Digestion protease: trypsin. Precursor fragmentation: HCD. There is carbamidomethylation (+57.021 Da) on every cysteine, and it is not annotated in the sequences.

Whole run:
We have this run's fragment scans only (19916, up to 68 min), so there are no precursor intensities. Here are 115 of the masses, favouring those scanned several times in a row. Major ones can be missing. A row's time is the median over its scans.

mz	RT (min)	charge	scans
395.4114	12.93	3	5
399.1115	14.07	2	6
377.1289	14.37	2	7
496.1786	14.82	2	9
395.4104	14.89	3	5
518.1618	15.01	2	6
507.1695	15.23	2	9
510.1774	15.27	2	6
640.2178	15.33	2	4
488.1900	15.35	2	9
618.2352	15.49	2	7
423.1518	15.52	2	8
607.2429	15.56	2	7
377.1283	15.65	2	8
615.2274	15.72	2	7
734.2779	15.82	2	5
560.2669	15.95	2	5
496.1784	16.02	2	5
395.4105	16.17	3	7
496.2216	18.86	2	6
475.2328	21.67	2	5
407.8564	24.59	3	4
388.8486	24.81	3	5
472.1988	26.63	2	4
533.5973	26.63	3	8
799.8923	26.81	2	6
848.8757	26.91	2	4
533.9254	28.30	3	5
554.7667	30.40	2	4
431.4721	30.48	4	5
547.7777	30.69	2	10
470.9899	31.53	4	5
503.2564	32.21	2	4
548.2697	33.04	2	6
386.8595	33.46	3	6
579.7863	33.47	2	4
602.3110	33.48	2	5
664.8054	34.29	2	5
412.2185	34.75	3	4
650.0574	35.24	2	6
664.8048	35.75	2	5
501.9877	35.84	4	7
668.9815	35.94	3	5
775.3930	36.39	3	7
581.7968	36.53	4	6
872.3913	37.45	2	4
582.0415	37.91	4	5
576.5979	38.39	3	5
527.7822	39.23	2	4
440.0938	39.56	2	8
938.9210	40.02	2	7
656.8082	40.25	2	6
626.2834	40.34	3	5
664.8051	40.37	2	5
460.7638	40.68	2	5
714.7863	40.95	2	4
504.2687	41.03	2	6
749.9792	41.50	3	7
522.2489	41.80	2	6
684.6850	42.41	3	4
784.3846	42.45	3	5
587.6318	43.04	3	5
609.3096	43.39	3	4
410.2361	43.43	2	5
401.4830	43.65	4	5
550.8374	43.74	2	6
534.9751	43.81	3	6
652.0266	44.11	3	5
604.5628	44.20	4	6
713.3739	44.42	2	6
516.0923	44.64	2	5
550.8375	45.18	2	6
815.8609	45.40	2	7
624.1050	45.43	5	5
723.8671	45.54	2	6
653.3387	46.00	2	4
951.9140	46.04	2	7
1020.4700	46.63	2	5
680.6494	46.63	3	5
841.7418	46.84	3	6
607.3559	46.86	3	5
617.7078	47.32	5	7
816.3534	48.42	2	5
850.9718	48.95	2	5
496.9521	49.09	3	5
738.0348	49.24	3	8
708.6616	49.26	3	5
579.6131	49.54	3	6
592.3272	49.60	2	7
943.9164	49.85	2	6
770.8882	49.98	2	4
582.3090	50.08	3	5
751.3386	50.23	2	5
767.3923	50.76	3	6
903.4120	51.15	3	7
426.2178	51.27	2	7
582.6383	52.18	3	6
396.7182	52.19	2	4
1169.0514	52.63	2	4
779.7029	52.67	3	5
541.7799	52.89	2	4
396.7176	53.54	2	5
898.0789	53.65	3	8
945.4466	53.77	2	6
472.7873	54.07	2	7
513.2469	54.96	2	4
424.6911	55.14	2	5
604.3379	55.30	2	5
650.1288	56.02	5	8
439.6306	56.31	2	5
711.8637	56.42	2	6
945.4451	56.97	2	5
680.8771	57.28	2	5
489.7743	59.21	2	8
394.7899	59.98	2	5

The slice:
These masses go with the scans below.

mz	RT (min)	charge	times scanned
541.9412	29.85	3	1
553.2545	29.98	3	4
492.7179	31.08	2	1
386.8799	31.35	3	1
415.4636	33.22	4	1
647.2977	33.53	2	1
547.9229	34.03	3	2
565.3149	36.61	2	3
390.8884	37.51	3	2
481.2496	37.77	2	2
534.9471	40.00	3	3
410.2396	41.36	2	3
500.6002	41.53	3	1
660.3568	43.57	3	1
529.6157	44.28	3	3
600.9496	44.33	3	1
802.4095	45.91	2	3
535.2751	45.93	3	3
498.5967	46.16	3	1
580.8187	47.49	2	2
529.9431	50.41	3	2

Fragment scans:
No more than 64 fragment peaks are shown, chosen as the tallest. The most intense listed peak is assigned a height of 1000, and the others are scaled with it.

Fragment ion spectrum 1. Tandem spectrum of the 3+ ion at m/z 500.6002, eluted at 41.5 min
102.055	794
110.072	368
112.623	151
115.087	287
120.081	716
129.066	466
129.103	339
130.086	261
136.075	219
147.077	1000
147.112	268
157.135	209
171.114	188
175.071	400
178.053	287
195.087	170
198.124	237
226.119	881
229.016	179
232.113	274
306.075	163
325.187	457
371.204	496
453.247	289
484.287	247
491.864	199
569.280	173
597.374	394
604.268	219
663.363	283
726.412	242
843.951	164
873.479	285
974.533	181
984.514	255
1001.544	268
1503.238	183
Best hit: SSPQVQFELLHSK (99%)
Ion assignments: 102.055 immonium E; 110.072 immonium H; 120.081 immonium F; 129.103 y1-18; 130.086 y1-17; 147.077 a2; 147.112 y1; 175.071 b2; 198.124 internal-PQ-28; 226.119 internal-PQ; 325.187 internal-PQV; 371.204 y3; 453.247 internal-PQVQ; 484.287 y4; 597.374 y5; 663.363 y11^2; 726.412 y6; 873.479 y7; 984.514 y8-17; 1001.544 y8

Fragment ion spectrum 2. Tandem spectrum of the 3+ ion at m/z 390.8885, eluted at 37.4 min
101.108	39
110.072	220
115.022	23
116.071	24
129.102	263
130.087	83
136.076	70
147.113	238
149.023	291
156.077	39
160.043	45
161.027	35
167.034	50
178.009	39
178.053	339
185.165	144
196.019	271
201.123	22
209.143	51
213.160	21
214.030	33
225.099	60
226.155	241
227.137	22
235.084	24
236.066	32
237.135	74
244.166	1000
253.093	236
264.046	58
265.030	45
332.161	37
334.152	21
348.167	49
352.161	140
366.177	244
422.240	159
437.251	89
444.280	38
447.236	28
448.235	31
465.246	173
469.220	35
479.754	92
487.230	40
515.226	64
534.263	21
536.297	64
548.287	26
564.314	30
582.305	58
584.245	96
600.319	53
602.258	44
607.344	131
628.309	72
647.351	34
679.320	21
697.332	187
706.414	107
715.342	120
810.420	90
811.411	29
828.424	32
Best hit: VLDHVYSIPK (99%)
Ion assignments: 101.108 immonium K; 110.072 immonium H; 129.102 y1-18; 130.087 y1-17; 136.076 immonium Y; 147.113 y1; 185.165 a2; 213.160 b2; 226.155 y2-18; 227.137 y2-17; 244.166 y2; 352.161 internal-DHV; 366.177 internal-LDH; 422.240 y7^2; 437.251 a4; 444.280 y4; 447.236 b4-18; 465.246 b4; 479.754 y8^2; 487.230 internal-HVYS; 515.226 internal-DHVY; 536.297 y9^2; 564.314 b5; 607.344 y5; 706.414 y6

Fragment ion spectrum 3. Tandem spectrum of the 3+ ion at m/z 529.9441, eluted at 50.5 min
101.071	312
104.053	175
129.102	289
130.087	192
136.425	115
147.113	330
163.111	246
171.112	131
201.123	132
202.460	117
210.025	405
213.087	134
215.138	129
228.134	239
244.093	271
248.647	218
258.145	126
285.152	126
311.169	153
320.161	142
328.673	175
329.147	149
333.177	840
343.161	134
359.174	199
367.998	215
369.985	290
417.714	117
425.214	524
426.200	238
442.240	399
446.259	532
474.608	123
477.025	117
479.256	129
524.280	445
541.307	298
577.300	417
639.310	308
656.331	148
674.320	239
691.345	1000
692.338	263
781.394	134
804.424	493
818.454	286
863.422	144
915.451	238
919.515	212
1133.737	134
Best hit: R(cit)GLNVDQLNMLGEK (90%); RGLN(deam)VDQLNMLGEK (5%)
The site of the modification is ambiguous.
Ion assignments under the best match: 101.071 immonium Q; 104.053 immonium M; 129.102 y1-18; 130.087 y1-17; 147.113 y1; 171.112 internal-GL; 228.134 internal-LN; 244.093 internal-DQ; 258.145 y2-18; 311.169 b3-17; 320.161 b6-17^2; 328.673 b6^2; 329.147 internal-NVD; 333.177 y3; 343.161 internal-VDQ; 359.174 internal-LNM; 425.214 b4-17; 442.240 b4; 446.259 y4; 524.280 b5-17; 541.307 b5; 577.300 y5; 639.310 b6-17; 656.331 b6; 674.320 y6-17; 691.345 y6; 804.424 y7; 915.451 y8-17

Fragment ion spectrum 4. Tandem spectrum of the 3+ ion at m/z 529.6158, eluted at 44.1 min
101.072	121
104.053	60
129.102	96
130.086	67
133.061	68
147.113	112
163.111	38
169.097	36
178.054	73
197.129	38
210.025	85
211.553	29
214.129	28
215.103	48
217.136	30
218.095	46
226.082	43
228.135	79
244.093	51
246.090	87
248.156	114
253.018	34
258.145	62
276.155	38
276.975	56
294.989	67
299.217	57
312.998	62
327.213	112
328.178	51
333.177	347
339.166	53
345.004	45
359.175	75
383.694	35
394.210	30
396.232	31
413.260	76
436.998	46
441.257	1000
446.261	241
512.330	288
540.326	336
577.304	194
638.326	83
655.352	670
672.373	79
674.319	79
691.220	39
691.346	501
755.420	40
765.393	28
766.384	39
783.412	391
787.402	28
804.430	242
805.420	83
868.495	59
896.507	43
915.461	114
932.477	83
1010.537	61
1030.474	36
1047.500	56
Compared with scan 3, the neutral mass is about 0.98 Da lighter. The peaks in common include scan 3's y1, y3, y4, y5, y6 and y7. Moved by the same mass, divided by the ion's charge: scan 3's b4 to 441.257, b5 to 540.326, b6 to 655.352, b6^2 to 328.178.
Best hit: RGLNVDQLNMLGEK (99%)
Ion assignments: 101.072 immonium Q; 104.053 immonium M; 129.102 y1-18; 130.086 y1-17; 147.113 y1; 214.129 b2; 215.103 internal-VD; 218.095 internal-NM-28; 228.135 internal-LN; 244.093 internal-DQ; 246.090 internal-NM; 258.145 y2-18; 276.155 y2; 299.217 a3; 327.213 b3; 328.178 b6^2; 333.177 y3; 359.175 internal-LNM; 383.694 b7-17^2; 394.210 y7-17^2; 413.260 a4; 441.257 b4; 446.261 y4; 512.330 a5; 540.326 b5; 577.304 y5; 638.326 b6-17; 655.352 b6; 674.319 y6-17; 691.346 y6; 755.420 a7; 765.393 b7-18; 766.384 b7-17; 783.412 b7; 787.402 y7-17; 804.430 y7; 915.461 y8-17; 932.477 y8; 1010.537 b9; 1030.474 y9-17; 1047.500 y9

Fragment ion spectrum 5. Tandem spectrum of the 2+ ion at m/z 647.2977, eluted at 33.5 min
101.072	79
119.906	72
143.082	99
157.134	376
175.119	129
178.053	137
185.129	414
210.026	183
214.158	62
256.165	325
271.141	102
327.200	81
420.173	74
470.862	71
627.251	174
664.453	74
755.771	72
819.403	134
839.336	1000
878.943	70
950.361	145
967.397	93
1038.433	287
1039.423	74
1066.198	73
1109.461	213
Best hit: ALAAQPDCYER (99%)
Ion assignments: 101.072 immonium Q; 143.082 internal-AA; 157.134 a2; 175.119 y1; 185.129 b2; 256.165 b3; 271.141 internal-AAQ; 327.200 b4; 420.173 y6^2; 627.251 y4; 839.336 y6; 950.361 y7-17; 967.397 y7; 1038.433 y8; 1109.461 y9

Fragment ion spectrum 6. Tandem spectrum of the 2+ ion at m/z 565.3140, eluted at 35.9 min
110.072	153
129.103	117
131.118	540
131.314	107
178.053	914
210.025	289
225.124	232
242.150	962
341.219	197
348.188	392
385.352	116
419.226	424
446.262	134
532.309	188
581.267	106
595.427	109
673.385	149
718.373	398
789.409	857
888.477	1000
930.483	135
Best hit: LQVAGEIAGGSK (99%)
Ion assignments: 129.103 y1-18; 225.124 b2-17; 242.150 b2; 341.219 b3; 348.188 y4; 419.226 y5; 532.309 y6; 718.373 y8; 789.409 y9; 888.477 y10

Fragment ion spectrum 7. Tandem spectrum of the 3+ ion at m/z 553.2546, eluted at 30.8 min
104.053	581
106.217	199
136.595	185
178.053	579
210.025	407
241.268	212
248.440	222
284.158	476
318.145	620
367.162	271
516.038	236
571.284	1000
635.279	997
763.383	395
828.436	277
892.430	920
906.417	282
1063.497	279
Best hit: M(ox)PRPPPAEMPESM(ox)R (60%)
Ion assignments: 104.053 immonium M; 318.145 y5^2; 571.284 y5-64; 635.279 y5; 763.383 b7; 828.436 b8-64; 892.430 b8

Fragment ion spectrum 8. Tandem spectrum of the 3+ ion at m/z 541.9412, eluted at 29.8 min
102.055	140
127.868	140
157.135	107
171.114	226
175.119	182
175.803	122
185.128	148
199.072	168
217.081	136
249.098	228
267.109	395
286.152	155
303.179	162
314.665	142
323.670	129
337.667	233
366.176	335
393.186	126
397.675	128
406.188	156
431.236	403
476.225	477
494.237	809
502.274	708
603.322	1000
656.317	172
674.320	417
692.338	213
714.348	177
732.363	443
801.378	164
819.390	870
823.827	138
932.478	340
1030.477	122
Best hit: EHVQPTLSETAQQR (99%)
Ion assignments: 102.055 a1; 175.119 y1; 199.072 internal-SE-18; 217.081 internal-SE; 249.098 b2-18; 267.109 b2; 286.152 y2-17; 303.179 y2; 337.667 b6-18^2; 366.176 b3; 431.236 y3; 476.225 b4-18; 494.237 b4; 502.274 y4; 603.322 y5; 674.320 b6-18; 692.338 b6; 714.348 y6-18; 732.363 y6; 801.378 y7-18; 819.390 y7; 932.478 y8

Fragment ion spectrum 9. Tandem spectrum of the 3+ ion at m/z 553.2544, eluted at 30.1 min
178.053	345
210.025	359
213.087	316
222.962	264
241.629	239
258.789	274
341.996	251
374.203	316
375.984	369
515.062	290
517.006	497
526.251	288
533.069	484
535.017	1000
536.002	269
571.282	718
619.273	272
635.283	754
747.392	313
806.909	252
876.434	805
Best hit: MPRPPPAEM(ox)PESM(ox)R (90%)
Ion assignments: 241.629 b4^2; 374.203 b7^2; 571.282 y5-64; 635.283 y5; 747.392 b7; 876.434 b8

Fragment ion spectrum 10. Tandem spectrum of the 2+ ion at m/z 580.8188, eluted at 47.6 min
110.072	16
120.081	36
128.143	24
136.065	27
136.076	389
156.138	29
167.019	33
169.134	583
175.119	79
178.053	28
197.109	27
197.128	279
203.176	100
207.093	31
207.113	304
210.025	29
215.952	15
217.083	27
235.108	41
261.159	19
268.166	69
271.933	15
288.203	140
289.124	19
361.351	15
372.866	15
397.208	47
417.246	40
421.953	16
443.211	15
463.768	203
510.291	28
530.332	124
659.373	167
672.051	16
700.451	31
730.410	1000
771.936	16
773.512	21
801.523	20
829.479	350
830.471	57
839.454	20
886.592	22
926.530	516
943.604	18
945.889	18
Best hit: AYPVAELELR (99%)
Ion assignments: 136.076 immonium Y; 169.134 internal-PV-28; 175.119 y1; 197.128 internal-PV; 207.113 a2; 235.108 b2; 268.166 internal-PVA; 288.203 y2; 397.208 internal-PVAE; 417.246 y3; 443.211 internal-AELE; 463.768 y8^2; 510.291 internal-PVAEL; 530.332 y4; 659.373 y5; 730.410 y6; 829.479 y7; 926.530 y8

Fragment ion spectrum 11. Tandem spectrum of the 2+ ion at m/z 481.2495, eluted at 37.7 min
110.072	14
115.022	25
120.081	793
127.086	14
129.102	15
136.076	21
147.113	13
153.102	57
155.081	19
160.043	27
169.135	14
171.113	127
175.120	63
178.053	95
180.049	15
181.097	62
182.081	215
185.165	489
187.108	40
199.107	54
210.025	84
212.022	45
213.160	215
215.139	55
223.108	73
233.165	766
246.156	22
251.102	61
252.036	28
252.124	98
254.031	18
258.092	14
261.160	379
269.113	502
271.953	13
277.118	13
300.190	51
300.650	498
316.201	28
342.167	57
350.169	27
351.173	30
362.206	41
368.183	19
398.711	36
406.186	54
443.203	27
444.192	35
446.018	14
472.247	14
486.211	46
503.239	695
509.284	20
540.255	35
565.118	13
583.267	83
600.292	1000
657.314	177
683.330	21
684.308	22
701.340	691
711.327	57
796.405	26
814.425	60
Best hit: FLTPPCAR (99%)
Ion assignments: 120.081 immonium F; 171.113 internal-TP-28; 175.120 y1; 181.097 internal-TP-18; 199.107 internal-TP; 215.139 internal-LT; 233.165 a2; 246.156 y2; 252.124 y4^2; 258.092 internal-PC; 261.160 b2; 300.650 y5^2; 342.167 y6-18^2; 351.173 y6^2; 362.206 b3; 398.711 y7-18^2; 406.186 y3; 472.247 parent-18^2; 486.211 y4-17; 503.239 y4; 583.267 y5-17; 600.292 y5; 683.330 y6-18; 684.308 y6-17; 701.340 y6; 814.425 y7

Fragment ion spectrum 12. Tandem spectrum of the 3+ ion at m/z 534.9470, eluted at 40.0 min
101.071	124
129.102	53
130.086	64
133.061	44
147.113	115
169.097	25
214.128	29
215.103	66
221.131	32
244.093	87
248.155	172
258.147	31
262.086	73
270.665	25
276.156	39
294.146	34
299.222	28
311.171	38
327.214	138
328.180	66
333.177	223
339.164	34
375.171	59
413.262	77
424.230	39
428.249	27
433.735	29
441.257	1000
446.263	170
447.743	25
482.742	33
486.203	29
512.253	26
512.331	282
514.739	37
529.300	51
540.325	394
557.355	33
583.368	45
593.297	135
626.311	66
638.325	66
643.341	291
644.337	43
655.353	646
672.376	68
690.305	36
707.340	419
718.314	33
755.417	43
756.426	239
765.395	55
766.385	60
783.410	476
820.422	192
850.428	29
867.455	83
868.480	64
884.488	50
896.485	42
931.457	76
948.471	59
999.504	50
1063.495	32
Against scan 4, the neutral mass is about 15.99 Da heavier. Recurring here: that scan's b5, b6, b6^2, b7, y1, y2, y3 and y4. Shifted by that mass: that scan's y5 to 593.297, y6 to 707.340, y7 to 820.422, y8 to 948.471.
Best hit: RGLNVDQLNM(ox)LGEK (99%)
Ion assignments: 101.071 immonium Q; 129.102 y1-18; 130.086 y1-17; 147.113 y1; 214.128 b2; 215.103 internal-VD; 221.131 b4^2; 244.093 internal-DQ; 258.147 y2-18; 262.086 internal-NM(ox); 270.665 b5^2; 276.156 y2; 299.222 a3; 327.214 b3; 328.180 b6^2; 333.177 y3; 375.171 internal-LNM(ox); 413.262 a4; 424.230 b4-17; 428.249 y4-18; 441.257 b4; 446.263 y4; 512.331 a5; 529.300 y5-64; 540.325 b5; 593.297 y5; 638.325 b6-17; 643.341 y6-64; 655.353 b6; 690.305 y6-17; 707.340 y6; 755.417 a7; 756.426 y7-64; 765.395 b7-18; 766.385 b7-17; 783.410 b7; 820.422 y7; 884.488 y8-64; 896.485 b8; 931.457 y8-17; 948.471 y8; 999.504 y9-64

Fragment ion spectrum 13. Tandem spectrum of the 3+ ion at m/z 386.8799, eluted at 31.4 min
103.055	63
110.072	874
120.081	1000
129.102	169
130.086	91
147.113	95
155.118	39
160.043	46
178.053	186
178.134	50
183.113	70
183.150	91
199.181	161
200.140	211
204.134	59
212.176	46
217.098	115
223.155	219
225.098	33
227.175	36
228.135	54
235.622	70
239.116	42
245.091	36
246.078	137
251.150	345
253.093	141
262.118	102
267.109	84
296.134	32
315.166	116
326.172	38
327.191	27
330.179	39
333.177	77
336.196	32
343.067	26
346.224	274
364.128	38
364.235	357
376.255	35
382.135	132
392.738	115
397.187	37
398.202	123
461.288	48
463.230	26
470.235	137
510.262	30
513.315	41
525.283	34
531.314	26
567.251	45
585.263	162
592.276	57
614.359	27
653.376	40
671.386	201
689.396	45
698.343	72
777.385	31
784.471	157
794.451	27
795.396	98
Best hit: HLLPIDHEGK (99%)
Ion assignments: 110.072 immonium H; 129.102 y1-18; 130.086 y1-17; 147.113 y1; 199.181 internal-LL-28; 204.134 y2; 223.155 a2; 225.098 internal-DH-28; 227.175 internal-LL; 235.622 y4^2; 239.116 internal-HE-28; 251.150 b2; 253.093 internal-DH; 267.109 internal-HE; 315.166 y3-18; 326.172 internal-PID; 333.177 y3; 336.196 b6-18^2; 346.224 b3-18; 364.128 internal-DHE-18; 364.235 b3; 382.135 internal-DHE; 398.202 y7^2; 461.288 b4; 463.230 internal-PIDH; 470.235 y4; 567.251 y5-18; 585.263 y5; 592.276 internal-PIDHE; 671.386 b6-18; 689.396 b6; 698.343 y6; 777.385 y7-18; 795.396 y7

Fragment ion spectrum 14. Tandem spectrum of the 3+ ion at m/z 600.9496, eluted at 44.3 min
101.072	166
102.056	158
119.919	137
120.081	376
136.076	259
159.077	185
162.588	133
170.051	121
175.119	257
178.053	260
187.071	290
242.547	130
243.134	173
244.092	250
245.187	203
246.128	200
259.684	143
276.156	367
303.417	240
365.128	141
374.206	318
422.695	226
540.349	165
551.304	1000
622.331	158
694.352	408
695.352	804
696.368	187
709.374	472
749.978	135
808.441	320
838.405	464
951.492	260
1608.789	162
Best hit: EGGEGFCILESAPAAHR (99%)
Ion assignments: 102.056 a1; 120.081 immonium F; 159.077 a2; 175.119 y1; 187.071 b2; 243.134 internal-LE; 244.092 b3; 276.156 y5^2; 365.128 internal-GFC; 551.304 y5; 622.331 y6; 709.374 y7; 838.405 y8; 951.492 y9

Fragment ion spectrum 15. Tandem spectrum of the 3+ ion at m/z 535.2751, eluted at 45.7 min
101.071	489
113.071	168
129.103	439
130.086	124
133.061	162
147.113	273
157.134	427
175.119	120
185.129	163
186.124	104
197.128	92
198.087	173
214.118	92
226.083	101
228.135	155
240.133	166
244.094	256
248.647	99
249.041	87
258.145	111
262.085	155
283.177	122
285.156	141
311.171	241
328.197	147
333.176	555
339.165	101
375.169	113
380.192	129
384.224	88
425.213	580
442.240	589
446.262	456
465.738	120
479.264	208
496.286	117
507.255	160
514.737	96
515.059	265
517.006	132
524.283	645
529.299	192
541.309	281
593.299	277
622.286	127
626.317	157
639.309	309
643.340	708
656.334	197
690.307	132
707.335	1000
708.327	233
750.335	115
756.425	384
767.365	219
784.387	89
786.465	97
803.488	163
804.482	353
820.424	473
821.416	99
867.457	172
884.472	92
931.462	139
Compared with scan 12, this peptide measures about 0.98 Da heavier. Recurring here: that scan's y1, y3, y4, y5, y6 and y7. Shifted by that mass: that scan's b3 to 328.197, b4 to 442.240, b5 to 541.309, b6 to 656.334, b7 to 784.387.
Best hit: R(cit)GLNVDQLNM(ox)LGEK (98%)
Ion assignments: 101.071 immonium Q; 129.103 y1-18; 130.086 y1-17; 147.113 y1; 186.124 internal-NV-28; 198.087 b2-17; 214.118 internal-NV; 228.135 internal-LN; 244.094 internal-DQ; 258.145 y2-18; 262.085 internal-NM(ox); 285.156 internal-GLN; 311.171 b3-17; 328.197 b3; 333.176 y3; 375.169 internal-LNM(ox); 384.224 internal-GLNV; 425.213 b4-17; 442.240 b4; 446.262 y4; 465.738 y8-18^2; 524.283 b5-17; 529.299 y5-64; 541.309 b5; 593.299 y5; 639.309 b6-17; 643.340 y6-64; 656.334 b6; 690.307 y6-17; 707.335 y6; 756.425 y7-64; 767.365 b7-17; 784.387 b7; 820.424 y7; 931.462 y8-17

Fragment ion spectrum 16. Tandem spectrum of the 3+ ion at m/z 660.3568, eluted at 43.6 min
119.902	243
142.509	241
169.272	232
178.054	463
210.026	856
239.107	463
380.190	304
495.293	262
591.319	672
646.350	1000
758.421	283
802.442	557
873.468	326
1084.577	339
Best hit: APQVVTTTPPNAGVTGALER (90%)
Ion assignments: 380.190 internal-PPNA; 495.293 b5; 591.319 y12^2; 646.350 y6; 802.442 y8; 1084.577 y11

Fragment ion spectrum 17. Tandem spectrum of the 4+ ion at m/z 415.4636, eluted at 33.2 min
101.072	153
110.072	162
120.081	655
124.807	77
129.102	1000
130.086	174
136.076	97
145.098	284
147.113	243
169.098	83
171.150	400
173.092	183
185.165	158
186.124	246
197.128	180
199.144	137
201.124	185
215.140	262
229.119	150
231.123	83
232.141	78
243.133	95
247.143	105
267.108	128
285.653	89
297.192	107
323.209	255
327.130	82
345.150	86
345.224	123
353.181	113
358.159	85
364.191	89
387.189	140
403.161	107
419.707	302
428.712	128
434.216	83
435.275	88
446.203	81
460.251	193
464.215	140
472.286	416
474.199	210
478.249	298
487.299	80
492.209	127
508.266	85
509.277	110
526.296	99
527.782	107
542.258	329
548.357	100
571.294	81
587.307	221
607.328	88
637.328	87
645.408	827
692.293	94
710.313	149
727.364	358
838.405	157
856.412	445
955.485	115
Best hit: TADGFIVVEGKHEEK (99%)
Ion assignments: 110.072 immonium H; 120.081 immonium F; 129.102 y1-18; 130.086 y1-17; 145.098 a2; 147.113 y1; 173.092 b2; 327.130 b4-18; 364.191 y6^2; 387.189 y3-18; 419.707 y7-18^2; 428.712 y7^2; 464.215 a5; 474.199 b5-18; 478.249 y8^2; 492.209 b5; 527.782 y9^2; 542.258 y4; 838.405 y7-18; 856.412 y7; 955.485 y8

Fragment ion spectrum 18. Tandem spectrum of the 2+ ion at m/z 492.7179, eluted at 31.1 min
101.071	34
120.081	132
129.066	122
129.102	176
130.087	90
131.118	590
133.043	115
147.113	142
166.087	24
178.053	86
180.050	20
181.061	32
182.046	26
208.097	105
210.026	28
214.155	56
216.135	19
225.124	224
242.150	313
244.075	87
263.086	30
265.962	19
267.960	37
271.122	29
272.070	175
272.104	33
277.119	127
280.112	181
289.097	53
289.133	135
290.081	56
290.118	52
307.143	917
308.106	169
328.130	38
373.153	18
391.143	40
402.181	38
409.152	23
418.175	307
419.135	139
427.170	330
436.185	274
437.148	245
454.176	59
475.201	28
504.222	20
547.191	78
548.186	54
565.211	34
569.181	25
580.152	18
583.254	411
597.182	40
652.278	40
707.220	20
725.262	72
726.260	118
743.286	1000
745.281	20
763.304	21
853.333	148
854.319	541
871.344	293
Best hit: IQCFECK (99%)
Ion assignments: 101.071 immonium Q; 120.081 immonium F; 129.102 y1-18; 130.087 y1-17; 133.043 immonium C(cam); 147.113 y1; 214.155 a2; 225.124 b2-17; 242.150 b2; 272.070 internal-EC-18; 277.119 internal-FE; 280.112 internal-CF-28; 289.097 internal-QC; 289.133 y2-18; 290.081 internal-EC; 290.118 y2-17; 307.143 y2; 308.106 internal-CF; 402.181 b3; 418.175 y3-18; 419.135 internal-CFE-18; 427.170 y6-18^2; 436.185 y3; 437.148 internal-CFE; 565.211 internal-QCFE; 583.254 y4; 597.182 internal-CFEC; 726.260 y5-17; 743.286 y5; 853.333 y6-18; 854.319 y6-17; 871.344 y6

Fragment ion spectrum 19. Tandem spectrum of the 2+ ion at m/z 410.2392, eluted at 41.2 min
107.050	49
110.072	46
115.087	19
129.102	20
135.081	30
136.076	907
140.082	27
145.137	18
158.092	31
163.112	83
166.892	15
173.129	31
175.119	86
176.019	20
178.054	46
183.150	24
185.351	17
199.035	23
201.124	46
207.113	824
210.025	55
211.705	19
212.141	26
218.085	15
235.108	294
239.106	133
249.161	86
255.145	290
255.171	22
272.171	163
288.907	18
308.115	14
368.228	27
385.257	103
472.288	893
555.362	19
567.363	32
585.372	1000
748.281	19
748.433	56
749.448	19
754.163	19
Best hit: AYISLPR (99%)
Ion assignments: 136.076 immonium Y; 158.092 y1-17; 173.129 internal-IS-28; 175.119 y1; 201.124 internal-IS; 207.113 a2; 235.108 b2; 255.145 y2-17; 272.171 y2; 368.228 y3-17; 385.257 y3; 472.288 y4; 567.363 y5-18; 585.372 y5; 748.433 y6

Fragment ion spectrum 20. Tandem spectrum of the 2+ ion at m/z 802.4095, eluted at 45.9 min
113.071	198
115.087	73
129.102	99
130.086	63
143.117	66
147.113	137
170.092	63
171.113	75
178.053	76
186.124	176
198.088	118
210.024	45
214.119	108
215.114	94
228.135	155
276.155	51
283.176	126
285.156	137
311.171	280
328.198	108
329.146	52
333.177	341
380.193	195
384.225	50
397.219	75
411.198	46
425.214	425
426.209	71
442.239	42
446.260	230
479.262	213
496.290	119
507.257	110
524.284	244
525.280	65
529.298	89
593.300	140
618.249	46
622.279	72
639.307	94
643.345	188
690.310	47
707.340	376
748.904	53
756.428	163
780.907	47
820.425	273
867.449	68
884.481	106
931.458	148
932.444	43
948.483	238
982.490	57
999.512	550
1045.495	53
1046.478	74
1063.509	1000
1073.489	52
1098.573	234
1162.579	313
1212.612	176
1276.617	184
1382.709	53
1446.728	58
Same neutral mass as scan 15, at another charge and at about the same time. Recurring here: scan 15's b3, b4, y1, y3, y4, y5, y6 and y7.
Best hit: R(cit)GLNVDQLNM(ox)LGEK (90%)
Ion assignments: 129.102 y1-18; 130.086 y1-17; 143.117 internal-GL-28; 147.113 y1; 171.113 internal-GL; 186.124 internal-NV-28; 198.088 b2-17; 214.119 internal-NV; 215.114 b2; 228.135 internal-LN; 276.155 y2; 285.156 internal-GLN; 311.171 b3-17; 328.198 b3; 329.146 internal-NVD; 333.177 y3; 384.225 internal-GLNV; 425.214 b4-17; 442.239 b4; 446.260 y4; 524.284 b5-17; 529.298 y5-64; 593.300 y5; 639.307 b6-17; 643.345 y6-64; 690.310 y6-17; 707.340 y6; 756.428 y7-64; 820.425 y7; 884.481 y8-64; 931.458 y8-17; 948.483 y8; 999.512 y9-64; 1045.495 y9-18; 1046.478 y9-17; 1063.509 y9; 1098.573 y10-64; 1162.579 y10; 1276.617 y11; 1446.728 y13

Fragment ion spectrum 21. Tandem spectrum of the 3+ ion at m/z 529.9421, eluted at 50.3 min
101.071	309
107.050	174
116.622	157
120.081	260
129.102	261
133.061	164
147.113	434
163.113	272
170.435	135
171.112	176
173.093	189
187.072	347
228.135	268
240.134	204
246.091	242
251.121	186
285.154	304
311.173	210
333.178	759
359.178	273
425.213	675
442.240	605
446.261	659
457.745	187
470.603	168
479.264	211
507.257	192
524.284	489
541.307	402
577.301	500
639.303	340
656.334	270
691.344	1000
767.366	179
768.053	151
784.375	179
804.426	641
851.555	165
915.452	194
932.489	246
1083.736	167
The same precursor as scan 3 and at about the same time. Recurring here: scan 3's b5, b6, y1, y3, y4, y5, y6 and y7.
Best hit: R(cit)GLNVDQLNMLGEK (95%)
Ion assignments: 101.071 immonium Q; 129.102 y1-18; 147.113 y1; 171.112 internal-GL; 187.072 internal-GE; 228.135 internal-LN; 246.091 internal-NM; 285.154 internal-GLN; 311.173 b3-17; 333.178 y3; 359.178 internal-LNM; 425.213 b4-17; 442.240 b4; 446.261 y4; 457.745 y8-18^2; 524.284 b5-17; 541.307 b5; 577.301 y5; 639.303 b6-17; 656.334 b6; 691.344 y6; 767.366 b7-17; 804.426 y7; 915.452 y8-17; 932.489 y8

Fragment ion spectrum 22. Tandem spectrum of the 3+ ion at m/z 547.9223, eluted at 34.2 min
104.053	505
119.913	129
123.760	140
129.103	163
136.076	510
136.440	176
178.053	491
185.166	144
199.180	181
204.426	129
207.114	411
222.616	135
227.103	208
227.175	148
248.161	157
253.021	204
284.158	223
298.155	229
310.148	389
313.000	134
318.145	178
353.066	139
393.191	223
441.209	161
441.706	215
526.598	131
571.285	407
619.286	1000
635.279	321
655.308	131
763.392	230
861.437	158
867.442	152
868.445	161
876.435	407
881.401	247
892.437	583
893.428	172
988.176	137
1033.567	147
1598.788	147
Best hit: M(ox)PRPPPAEMPESMR (85%)
Ion assignments: 104.053 immonium M; 298.155 b5^2; 310.148 y5^2; 393.191 y3; 619.286 y5; 763.392 b7; 892.437 b8

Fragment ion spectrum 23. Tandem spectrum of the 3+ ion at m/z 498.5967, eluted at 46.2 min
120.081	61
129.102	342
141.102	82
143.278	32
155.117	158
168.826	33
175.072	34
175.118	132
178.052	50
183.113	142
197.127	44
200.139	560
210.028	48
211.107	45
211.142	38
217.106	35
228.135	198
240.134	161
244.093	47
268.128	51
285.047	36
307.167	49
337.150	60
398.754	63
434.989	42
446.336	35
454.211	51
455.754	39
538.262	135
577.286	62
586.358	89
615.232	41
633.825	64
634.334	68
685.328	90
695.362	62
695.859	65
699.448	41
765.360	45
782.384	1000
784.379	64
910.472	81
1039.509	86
Best hit: NLLNEKPFSFER (99%)
Ion assignments: 120.081 immonium F; 175.118 y1; 200.139 a2; 211.107 b2-17; 228.135 b2; 244.093 internal-NE; 538.262 y4; 577.286 y9^2; 633.825 y10^2; 685.328 y5; 695.362 b6-17; 765.360 y6-17; 782.384 y6; 910.472 y7; 1039.509 y8

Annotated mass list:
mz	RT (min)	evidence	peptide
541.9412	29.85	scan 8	EHVQPTLSETAQQR
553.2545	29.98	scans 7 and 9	MPRPPPAEM(ox)PESM(ox)R
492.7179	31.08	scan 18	IQCFECK
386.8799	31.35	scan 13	HLLPIDHEGK
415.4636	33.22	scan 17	TADGFIVVEGKHEEK
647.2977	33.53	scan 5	ALAAQPDCYER
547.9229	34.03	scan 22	M(ox)PRPPPAEMPESMR
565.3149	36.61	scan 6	LQVAGEIAGGSK
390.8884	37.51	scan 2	VLDHVYSIPK
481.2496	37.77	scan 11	FLTPPCAR
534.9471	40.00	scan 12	RGLNVDQLNM(ox)LGEK
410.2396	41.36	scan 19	AYISLPR
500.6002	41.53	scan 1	SSPQVQFELLHSK
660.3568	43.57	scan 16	APQVVTTTPPNAGVTGALER
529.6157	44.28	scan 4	RGLNVDQLNMLGEK
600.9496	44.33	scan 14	EGGEGFCILESAPAAHR
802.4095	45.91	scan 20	R(cit)GLNVDQLNM(ox)LGEK
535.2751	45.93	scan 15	R(cit)GLNVDQLNM(ox)LGEK
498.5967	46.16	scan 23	NLLNEKPFSFER
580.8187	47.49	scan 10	AYPVAELELR
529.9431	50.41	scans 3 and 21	R(cit)GLNVDQLNMLGEK